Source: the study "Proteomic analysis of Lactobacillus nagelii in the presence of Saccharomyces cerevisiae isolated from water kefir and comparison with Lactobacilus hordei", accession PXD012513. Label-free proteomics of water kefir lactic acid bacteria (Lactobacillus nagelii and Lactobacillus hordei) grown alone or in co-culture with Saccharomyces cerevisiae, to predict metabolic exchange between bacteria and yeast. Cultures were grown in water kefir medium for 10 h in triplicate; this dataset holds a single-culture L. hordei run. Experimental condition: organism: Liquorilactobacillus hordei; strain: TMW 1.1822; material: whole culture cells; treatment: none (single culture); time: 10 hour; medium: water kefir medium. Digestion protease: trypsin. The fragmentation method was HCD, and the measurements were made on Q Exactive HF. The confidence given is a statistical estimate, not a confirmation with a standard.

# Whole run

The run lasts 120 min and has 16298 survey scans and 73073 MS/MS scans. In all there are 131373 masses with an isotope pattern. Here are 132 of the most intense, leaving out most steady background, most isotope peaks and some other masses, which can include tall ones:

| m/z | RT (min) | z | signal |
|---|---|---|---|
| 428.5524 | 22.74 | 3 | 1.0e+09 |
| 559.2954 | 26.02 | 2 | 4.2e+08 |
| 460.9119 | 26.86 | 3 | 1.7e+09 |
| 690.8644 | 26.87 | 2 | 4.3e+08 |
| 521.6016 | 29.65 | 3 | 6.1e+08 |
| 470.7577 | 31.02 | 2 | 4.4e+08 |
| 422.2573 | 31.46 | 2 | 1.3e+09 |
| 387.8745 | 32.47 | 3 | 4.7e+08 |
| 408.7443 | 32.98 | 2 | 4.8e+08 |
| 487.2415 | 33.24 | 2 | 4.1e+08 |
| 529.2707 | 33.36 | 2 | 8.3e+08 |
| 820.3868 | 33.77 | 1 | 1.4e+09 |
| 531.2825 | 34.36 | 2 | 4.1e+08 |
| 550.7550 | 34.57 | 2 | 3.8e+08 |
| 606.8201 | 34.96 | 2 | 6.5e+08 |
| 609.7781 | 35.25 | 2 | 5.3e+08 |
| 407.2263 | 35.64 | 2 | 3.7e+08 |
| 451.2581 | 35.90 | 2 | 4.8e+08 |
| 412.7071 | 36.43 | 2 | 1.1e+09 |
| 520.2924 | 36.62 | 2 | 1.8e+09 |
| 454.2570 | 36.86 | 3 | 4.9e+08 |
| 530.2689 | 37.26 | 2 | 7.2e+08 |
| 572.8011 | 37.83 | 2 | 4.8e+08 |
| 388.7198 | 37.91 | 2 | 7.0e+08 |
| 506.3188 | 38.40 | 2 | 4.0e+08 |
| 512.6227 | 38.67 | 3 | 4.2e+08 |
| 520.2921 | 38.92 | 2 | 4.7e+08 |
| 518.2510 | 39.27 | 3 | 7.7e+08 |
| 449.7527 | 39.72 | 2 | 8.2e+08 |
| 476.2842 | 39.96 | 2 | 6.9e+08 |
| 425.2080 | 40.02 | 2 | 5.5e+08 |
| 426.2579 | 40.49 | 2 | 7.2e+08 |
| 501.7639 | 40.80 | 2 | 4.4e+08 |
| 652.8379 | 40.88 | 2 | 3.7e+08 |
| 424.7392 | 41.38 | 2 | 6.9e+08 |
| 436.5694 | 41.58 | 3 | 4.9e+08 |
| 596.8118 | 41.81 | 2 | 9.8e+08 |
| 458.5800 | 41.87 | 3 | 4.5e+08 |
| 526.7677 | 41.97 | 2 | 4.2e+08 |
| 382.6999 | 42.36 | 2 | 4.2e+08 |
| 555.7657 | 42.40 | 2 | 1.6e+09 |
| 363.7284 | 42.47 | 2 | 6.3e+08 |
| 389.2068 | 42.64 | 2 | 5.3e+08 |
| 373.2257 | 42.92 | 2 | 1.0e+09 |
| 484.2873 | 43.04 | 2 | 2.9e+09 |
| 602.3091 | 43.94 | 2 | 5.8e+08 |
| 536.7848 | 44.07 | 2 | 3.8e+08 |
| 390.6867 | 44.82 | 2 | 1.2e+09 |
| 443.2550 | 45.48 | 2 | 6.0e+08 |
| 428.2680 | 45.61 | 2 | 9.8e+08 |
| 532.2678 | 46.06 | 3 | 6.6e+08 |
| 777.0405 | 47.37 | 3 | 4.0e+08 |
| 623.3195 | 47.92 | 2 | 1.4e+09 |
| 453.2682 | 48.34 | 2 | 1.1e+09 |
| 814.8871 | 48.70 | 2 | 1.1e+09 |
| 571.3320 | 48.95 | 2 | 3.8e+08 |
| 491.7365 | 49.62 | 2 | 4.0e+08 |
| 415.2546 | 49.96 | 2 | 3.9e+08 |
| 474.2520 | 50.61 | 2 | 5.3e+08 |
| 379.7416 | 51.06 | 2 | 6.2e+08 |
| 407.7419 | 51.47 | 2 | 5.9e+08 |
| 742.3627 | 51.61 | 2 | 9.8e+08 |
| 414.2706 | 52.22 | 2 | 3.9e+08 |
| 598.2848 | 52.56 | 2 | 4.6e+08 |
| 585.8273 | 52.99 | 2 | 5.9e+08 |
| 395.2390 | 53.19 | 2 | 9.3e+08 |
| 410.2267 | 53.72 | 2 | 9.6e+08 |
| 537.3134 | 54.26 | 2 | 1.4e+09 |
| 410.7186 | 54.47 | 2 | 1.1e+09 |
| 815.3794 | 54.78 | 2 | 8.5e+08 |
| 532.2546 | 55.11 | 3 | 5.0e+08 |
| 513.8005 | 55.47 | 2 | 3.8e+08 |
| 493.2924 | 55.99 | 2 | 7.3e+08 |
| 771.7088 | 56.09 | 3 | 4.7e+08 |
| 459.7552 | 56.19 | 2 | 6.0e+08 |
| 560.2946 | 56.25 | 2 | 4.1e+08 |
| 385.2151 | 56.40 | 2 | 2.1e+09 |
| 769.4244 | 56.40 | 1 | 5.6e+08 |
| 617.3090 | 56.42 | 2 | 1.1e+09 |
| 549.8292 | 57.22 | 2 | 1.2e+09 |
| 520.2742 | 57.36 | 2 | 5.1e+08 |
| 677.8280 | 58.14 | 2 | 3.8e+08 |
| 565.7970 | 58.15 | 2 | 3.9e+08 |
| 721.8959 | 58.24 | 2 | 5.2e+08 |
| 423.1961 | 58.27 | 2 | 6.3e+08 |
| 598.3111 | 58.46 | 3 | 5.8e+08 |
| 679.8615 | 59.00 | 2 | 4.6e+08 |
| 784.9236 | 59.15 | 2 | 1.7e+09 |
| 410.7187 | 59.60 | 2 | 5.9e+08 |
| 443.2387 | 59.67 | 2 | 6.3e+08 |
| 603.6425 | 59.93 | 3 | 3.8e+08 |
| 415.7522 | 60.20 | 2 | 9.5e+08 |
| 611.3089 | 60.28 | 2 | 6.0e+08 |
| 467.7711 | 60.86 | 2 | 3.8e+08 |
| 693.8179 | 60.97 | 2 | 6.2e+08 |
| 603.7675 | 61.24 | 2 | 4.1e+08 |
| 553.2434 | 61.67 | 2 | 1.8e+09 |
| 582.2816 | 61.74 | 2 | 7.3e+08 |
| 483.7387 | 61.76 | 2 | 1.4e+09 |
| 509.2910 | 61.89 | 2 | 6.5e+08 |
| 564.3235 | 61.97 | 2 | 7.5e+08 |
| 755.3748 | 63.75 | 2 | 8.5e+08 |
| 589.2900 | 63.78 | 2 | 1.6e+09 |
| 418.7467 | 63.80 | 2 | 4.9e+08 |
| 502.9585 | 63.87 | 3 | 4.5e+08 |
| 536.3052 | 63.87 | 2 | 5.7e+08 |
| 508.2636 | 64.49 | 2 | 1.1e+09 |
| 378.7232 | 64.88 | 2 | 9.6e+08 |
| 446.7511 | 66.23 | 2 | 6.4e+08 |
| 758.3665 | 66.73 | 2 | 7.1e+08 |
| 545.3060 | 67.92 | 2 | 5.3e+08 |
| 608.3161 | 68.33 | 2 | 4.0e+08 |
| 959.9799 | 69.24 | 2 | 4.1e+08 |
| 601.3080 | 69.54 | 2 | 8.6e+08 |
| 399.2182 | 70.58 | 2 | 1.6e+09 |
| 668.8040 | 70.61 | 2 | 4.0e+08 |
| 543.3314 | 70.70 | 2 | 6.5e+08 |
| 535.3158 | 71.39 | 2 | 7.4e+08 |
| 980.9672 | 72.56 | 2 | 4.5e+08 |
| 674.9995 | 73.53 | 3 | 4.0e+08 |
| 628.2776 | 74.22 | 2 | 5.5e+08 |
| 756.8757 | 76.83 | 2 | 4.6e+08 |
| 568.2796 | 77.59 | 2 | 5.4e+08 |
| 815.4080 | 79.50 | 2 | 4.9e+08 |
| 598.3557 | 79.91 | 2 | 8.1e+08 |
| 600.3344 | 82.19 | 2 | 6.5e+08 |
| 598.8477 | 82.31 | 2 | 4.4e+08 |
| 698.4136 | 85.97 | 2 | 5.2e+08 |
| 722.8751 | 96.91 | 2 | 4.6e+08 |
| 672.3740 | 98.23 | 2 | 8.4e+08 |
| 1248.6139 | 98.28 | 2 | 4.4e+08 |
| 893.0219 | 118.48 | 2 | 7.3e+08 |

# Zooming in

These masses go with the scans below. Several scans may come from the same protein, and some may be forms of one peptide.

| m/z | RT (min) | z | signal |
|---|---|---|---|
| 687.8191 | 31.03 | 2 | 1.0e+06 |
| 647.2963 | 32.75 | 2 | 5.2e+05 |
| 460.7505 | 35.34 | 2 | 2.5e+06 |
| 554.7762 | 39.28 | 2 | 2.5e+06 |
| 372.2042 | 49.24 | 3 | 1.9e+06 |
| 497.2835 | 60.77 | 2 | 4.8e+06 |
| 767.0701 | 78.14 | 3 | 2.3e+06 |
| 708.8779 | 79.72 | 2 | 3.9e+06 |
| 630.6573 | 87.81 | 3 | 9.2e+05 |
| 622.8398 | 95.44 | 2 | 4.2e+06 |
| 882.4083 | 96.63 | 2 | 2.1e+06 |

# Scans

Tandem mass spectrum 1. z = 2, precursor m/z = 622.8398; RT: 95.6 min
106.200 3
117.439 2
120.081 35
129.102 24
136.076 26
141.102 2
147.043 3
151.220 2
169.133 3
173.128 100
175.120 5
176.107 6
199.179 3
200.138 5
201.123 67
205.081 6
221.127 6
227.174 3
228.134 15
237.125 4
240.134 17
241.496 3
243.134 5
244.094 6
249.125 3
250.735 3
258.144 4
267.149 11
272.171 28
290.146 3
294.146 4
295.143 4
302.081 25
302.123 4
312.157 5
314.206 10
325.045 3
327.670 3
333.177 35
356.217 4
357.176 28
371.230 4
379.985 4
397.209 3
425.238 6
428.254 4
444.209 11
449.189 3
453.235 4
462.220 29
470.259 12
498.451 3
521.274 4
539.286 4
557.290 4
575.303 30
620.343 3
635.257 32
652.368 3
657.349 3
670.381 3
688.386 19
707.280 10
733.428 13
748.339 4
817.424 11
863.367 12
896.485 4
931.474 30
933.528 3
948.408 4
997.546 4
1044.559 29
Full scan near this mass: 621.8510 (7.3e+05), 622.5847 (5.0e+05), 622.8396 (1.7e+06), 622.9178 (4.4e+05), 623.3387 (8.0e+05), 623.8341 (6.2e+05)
Identified fragments: [(205.08, "y(2)"), (333.18, "y(3)"), (462.22, "y(4)"), (575.30, "y(5)"), (688.39, "y(6)"), (817.42, "y(7)"), (931.47, "y(8)"), (1044.56, "y(9)"), (201.12, "b(2)"), (314.21, "b(3)"), (428.25, "b(4)"), (557.29, "b(5)"), (670.38, "b(6)"), (444.21, "y(4)-H2O"), (539.29, "b(5)-H2O"), (652.37, "b(6)-H2O"), (173.13, "a(2)"), (199.18, "internal-IL-CO"), (200.14, "internal-LN-CO"), (227.17, "internal-IL"), (228.13, "internal-LN"), (240.13, "internal-EK-H2O"), (243.13, "internal-EL"), (244.09, "internal-NE"), (258.14, "internal-EK"), (356.22, "internal-ELI"), (357.18, "internal-LNE"), (371.23, "internal-IEK"), (470.26, "internal-ILNE")]
Shortlist:
* SILNELIEKGE (confident, 99%)

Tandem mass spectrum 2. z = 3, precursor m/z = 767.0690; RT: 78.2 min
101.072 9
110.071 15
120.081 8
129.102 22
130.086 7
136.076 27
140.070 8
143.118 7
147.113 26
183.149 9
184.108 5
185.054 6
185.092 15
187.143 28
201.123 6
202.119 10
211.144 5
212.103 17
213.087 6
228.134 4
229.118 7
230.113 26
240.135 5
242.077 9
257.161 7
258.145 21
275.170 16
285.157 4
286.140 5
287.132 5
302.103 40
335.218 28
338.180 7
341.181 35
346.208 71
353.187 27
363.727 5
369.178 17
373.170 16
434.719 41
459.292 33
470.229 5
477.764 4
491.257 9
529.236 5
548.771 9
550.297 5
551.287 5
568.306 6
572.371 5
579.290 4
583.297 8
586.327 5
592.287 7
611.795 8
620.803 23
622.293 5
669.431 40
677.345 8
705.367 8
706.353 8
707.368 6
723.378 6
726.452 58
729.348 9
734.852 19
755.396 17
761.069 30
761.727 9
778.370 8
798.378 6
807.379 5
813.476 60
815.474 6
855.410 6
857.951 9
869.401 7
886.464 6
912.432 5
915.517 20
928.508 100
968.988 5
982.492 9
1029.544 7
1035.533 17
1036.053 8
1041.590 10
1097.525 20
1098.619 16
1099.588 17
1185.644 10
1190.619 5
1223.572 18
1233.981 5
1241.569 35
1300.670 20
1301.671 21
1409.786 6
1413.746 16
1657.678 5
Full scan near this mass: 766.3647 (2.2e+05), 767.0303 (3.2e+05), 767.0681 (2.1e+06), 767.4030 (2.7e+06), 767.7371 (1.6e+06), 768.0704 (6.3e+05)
Identified fragments: [(147.11, "y(1)"), (275.17, "y(2)"), (346.21, "y(3)"), (459.29, "y(4)"), (572.37, "y(5)"), (669.43, "y(6)"), (335.22, "y(6)^2"), (726.45, "y(7)"), (363.73, "y(7)^2"), (813.48, "y(8)"), (928.51, "y(9)"), (1041.59, "y(10)"), (1098.62, "y(11)"), (1185.64, "y(12)"), (1300.67, "y(13)"), (1413.75, "y(14)"), (1035.53, "y(20)^2"), (230.11, "b(2)"), (287.13, "b(3)"), (586.33, "b(6)"), (723.38, "b(7)"), (129.10, "y(1)-H2O"), (130.09, "y(1)-NH3"), (257.16, "y(2)-H2O"), (258.15, "y(2)-NH3"), (212.10, "b(2)-H2O"), (213.09, "b(2)-NH3"), (369.18, "b(4)-NH3"), (470.23, "b(5)-NH3"), (568.31, "b(6)-H2O"), (705.37, "b(7)-H2O"), (706.35, "b(7)-NH3"), (353.19, "b(7)-H2O^2"), (869.40, "b(8)-NH3"), (434.72, "b(8)-H2O^2"), (982.49, "b(9)-NH3"), (491.26, "b(9)-H2O^2"), (1097.53, "b(10)-NH3"), (548.77, "b(10)-H2O^2"), (592.29, "b(11)-H2O^2"), (1241.57, "b(12)-NH3"), (620.80, "b(12)-H2O^2"), (677.35, "b(13)-H2O^2"), (734.85, "b(14)-H2O^2"), (778.37, "b(15)-H2O^2"), (807.38, "b(16)-NH3^2"), (855.41, "b(17)-H2O^2"), (912.43, "b(18)-NH3^2"), (968.99, "b(19)-NH3^2"), (101.07, "a(1)"), (202.12, "a(2)"), (761.07, "prec-H2O^3"), (183.15, "internal-PI-CO"), (201.12, "internal-VT"), (211.14, "internal-PI"), (229.12, "internal-ID"), (286.14, "internal-GLD"), (338.18, "internal-TVH"), (373.17, "internal-IDSG"), (529.24, "internal-HYID"), (110.07, "imm. H"), (136.08, "imm. Y"), (1301.67, "y(13) 13C")]
Shortlist:
* QTGVTVHYIDSGLDSGPIIAQK (confident, 99%)

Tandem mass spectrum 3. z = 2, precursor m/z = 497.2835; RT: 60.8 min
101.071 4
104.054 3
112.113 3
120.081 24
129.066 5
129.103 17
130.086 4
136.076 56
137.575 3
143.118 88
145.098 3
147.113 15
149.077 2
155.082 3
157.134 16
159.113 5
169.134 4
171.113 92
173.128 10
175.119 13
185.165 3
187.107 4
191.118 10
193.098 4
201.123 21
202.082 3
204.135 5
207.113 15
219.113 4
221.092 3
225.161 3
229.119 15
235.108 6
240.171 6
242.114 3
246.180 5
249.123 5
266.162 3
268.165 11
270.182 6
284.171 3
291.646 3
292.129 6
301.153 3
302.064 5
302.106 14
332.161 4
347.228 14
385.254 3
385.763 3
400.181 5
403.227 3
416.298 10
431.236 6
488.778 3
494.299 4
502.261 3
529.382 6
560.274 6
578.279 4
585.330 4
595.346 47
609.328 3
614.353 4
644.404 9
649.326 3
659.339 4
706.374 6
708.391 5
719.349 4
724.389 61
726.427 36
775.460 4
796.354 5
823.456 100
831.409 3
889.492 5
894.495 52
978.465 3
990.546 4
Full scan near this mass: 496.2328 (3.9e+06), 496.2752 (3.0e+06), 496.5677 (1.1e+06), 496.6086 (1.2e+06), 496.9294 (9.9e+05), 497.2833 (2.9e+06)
Identified fragments: [(147.11, "y(1)"), (246.18, "y(2)"), (347.23, "y(3)"), (494.30, "y(4)"), (595.35, "y(5)"), (724.39, "y(6)"), (823.46, "y(7)"), (894.50, "y(8)"), (171.11, "b(2)"), (270.18, "b(3)"), (129.10, "y(1)-H2O"), (130.09, "y(1)-NH3"), (706.37, "y(6)-H2O"), (403.23, "y(7)-H2O^2"), (143.12, "a(2)"), (173.13, "internal-TV-CO"), (201.12, "internal-TV"), (229.12, "internal-VE"), (249.12, "internal-TF"), (120.08, "imm. F")]
Shortlist:
* VAVETFTVK (confident, 99%)

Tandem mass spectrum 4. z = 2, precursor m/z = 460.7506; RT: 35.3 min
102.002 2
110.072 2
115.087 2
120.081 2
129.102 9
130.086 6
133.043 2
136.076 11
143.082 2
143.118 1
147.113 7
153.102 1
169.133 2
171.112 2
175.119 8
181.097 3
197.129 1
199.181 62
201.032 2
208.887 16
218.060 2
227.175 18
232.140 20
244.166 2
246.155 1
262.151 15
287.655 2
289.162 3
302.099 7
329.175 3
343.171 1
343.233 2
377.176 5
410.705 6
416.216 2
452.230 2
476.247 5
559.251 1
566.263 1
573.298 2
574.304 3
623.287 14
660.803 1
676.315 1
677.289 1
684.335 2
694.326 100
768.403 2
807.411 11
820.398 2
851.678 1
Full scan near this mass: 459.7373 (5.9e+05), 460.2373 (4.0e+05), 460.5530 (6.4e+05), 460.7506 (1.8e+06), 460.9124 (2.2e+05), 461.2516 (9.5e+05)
Identified fragments: [(175.12, "y(1)"), (232.14, "y(2)"), (289.16, "y(3)"), (566.26, "y(5)"), (623.29, "y(6)"), (694.33, "y(7)"), (807.41, "y(8)"), (227.18, "b(2)"), (199.18, "a(2)"), (136.08, "imm. Y")]
Shortlist:
* IIAGNYGGR (confident, 99%)

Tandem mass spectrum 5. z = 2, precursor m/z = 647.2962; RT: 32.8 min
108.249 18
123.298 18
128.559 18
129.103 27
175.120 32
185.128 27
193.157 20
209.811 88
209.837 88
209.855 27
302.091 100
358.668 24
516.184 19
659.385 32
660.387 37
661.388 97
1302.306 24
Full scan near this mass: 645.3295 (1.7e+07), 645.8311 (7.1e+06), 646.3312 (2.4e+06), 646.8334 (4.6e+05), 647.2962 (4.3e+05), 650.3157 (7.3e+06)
Identified fragments: nothing assigned
Shortlist: unidentified

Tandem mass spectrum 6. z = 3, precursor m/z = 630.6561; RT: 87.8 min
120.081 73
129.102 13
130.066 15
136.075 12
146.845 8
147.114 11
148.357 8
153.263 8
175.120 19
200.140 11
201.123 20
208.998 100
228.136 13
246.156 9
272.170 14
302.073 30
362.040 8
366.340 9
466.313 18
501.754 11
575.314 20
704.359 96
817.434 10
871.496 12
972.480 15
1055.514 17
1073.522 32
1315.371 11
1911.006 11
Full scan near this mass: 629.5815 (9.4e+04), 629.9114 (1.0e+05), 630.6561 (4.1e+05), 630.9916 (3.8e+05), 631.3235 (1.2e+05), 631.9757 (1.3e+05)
Identified fragments: [(175.12, "y(1)"), (246.16, "y(2)"), (575.31, "y(5)"), (704.36, "y(6)"), (817.43, "y(7)"), (466.31, "b(4)"), (972.48, "b(8)"), (1073.52, "b(9)"), (120.08, "b(2)-NH3^2"), (1055.51, "b(9)-H2O"), (201.12, "internal-SL")]
Shortlist:
* RVPIFEDDTIESLEAR (fairly confident, 90%)

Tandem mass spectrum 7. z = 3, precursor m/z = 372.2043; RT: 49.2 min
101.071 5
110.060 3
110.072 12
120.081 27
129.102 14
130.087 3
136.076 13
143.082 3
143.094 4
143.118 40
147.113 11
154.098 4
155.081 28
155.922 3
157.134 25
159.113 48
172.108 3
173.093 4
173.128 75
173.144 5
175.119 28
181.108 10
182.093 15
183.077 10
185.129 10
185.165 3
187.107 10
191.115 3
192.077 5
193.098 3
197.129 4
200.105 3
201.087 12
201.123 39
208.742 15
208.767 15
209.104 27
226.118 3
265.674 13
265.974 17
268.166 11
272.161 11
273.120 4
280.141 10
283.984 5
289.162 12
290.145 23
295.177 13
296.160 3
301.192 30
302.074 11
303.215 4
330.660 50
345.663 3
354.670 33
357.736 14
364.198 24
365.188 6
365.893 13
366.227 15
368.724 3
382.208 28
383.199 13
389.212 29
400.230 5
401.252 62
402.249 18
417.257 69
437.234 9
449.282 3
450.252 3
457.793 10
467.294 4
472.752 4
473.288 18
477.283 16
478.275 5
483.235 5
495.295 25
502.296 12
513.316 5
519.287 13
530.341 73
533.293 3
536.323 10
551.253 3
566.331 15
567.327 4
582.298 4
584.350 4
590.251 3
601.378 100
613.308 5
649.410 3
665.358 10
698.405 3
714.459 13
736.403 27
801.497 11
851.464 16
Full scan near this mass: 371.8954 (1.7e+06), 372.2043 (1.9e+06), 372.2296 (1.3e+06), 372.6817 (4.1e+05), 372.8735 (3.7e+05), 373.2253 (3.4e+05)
Identified fragments: [(175.12, "y(1)"), (290.15, "y(2)"), (389.21, "y(3)"), (502.30, "y(4)"), (665.36, "y(5)"), (736.40, "y(6)"), (437.23, "y(7)^2"), (472.75, "y(8)^2"), (450.25, "b(5)"), (613.31, "b(6)"), (273.12, "y(2)-NH3"), (143.12, "a(2)"), (110.07, "imm. H"), (136.08, "imm. Y")]
Shortlist:
* GLAHAYLVDR (fairly confident, 90%)
Another precursor seems to contribute: QAISLAINRK [z=3] - y(1) 147.11, b(2) 200.11, y(2) 303.22, y(3) 417.26, y(4) 530.34, y(5) 601.38, y(6) 714.46, y(7) 801.50

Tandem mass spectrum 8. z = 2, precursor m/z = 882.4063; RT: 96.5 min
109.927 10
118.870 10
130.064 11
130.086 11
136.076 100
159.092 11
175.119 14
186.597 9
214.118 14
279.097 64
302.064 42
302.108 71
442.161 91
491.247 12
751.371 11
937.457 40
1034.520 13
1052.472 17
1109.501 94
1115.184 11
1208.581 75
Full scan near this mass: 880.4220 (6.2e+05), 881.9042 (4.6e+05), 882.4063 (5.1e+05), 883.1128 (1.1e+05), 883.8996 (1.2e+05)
Identified fragments: [(175.12, "y(1)"), (751.37, "y(6)"), (937.46, "y(7)"), (1052.47, "y(8)"), (1109.50, "y(9)"), (1208.58, "y(10)"), (279.10, "b(2)"), (442.16, "b(3)"), (491.25, "internal-DYIV"), (136.08, "imm. Y"), (159.09, "imm. W")]
Shortlist:
* YDYIVGDWGYDQLR via the M+1 peak (confident, 99%)

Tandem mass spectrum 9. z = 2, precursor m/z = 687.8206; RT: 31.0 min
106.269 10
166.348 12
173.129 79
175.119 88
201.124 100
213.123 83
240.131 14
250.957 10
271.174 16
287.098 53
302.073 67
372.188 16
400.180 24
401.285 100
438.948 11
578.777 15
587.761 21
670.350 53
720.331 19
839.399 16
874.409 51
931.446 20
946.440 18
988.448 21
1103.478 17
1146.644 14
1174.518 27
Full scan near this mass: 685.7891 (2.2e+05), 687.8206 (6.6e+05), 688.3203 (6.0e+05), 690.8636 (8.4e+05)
Identified fragments: nothing assigned
Shortlist: not identified

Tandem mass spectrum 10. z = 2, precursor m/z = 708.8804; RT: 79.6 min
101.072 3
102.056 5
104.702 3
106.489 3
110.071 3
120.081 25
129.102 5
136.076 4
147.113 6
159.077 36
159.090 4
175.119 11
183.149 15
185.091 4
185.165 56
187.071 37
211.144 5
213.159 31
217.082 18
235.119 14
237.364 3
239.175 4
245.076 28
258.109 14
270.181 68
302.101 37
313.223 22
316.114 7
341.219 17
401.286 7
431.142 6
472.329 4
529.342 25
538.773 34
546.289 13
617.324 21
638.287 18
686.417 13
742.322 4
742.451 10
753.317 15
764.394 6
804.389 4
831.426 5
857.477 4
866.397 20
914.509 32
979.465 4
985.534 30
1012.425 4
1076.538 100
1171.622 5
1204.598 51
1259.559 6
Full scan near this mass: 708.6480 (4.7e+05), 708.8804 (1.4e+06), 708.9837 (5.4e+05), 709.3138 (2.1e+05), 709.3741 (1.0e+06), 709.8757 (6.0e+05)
Identified fragments: [(175.12, "y(1)"), (638.29, "y(5)"), (753.32, "y(6)"), (866.40, "y(7)"), (1076.54, "y(9)"), (538.77, "y(9)^2"), (1204.60, "y(11)"), (213.16, "b(2)"), (270.18, "b(3)"), (341.22, "b(4)"), (185.17, "a(2)"), (313.22, "a(4)"), (159.08, "internal-EG-CO"), (183.15, "internal-PI-CO"), (187.07, "internal-EG"), (211.14, "internal-PI"), (102.06, "imm. E"), (136.08, "imm. Y")]
Shortlist:
* VIGAPILDNYEGR (confident, 99%)

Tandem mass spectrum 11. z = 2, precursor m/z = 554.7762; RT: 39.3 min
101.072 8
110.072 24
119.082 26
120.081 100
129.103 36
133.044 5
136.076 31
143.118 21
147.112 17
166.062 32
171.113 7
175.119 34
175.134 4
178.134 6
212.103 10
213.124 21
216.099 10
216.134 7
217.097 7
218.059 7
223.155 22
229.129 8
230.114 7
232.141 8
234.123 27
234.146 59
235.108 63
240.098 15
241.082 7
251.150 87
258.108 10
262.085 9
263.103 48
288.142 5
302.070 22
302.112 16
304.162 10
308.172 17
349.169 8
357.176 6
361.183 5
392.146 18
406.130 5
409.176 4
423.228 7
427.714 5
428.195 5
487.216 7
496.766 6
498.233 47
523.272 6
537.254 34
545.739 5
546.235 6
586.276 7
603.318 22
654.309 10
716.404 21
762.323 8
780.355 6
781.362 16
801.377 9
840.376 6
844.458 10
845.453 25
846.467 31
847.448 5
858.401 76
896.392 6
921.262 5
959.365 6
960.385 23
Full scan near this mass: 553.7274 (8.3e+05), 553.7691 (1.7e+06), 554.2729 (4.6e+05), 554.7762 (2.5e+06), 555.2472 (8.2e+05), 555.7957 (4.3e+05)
Identified fragments: [(147.11, "y(1)"), (234.15, "y(2)"), (349.17, "y(3)"), (654.31, "y(6)"), (801.38, "y(7)"), (858.40, "y(8)"), (498.23, "y(9)^2"), (251.15, "b(2)"), (308.17, "b(3)"), (129.10, "y(1)-H2O"), (216.13, "y(2)-H2O"), (223.16, "a(2)"), (258.11, "internal-AAD"), (110.07, "imm. H"), (120.08, "imm. F"), (136.08, "imm. Y")]
Shortlist:
* LHGFYAADSK (confident, 99%)

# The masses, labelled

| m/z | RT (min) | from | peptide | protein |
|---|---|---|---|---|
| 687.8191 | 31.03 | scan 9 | unknown | - |
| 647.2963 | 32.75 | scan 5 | unknown | - |
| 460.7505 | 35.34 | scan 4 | IIAGNYGGR | 16S rRNA (Guanine(966)-N(2))-methyltransferase RsmD (A0A3Q8CKG5) |
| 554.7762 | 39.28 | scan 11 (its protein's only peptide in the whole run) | LHGFYAADSK | Transcriptional regulator (A0A3S6QQ60) (rests on one peptide) |
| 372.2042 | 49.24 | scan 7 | GLAHAYLVDR | 16S rRNA (Guanine(966)-N(2))-methyltransferase RsmD (A0A3Q8CKG5) |
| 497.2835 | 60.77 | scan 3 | VAVETFTVK | purN |
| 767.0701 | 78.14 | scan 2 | QTGVTVHYIDSGLDSGPIIAQK | purN |
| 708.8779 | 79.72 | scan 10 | VIGAPILDNYEGR | purN |
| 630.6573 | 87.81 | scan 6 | RVPIFEDDTIESLEAR | purN |
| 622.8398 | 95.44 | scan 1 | SILNELIEKGE | purN |
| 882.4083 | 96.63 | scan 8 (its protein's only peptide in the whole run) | YDYIVGDWGYDQLR via the M+1 peak | Transcriptional regulator (A0A3S6QQ60) (rests on one peptide) |

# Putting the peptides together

- Scans 1, 2, 3, 6 and 10: 5 peptides of Phosphoribosylglycinamide formyltransferase (purN, A0A3Q8CL24, Liquorilactobacillus hordei). These scans cover residues 51-59, 91-103, 131-168 and 183-193 of its 193 residues.
- Scans 4 and 7: 2 peptides of 16S rRNA (Guanine(966)-N(2))-methyltransferase RsmD (BSQ49_07320, A0A3Q8CKG5, Liquorilactobacillus hordei). These scans cover residues 3-11 and 63-72 of its 185 residues.
- Scans 8 and 11: 2 peptides of Transcriptional regulator (BSQ49_08250, A0A3S6QQ60, Liquorilactobacillus hordei). These scans cover residues 68-91 of its 212 residues.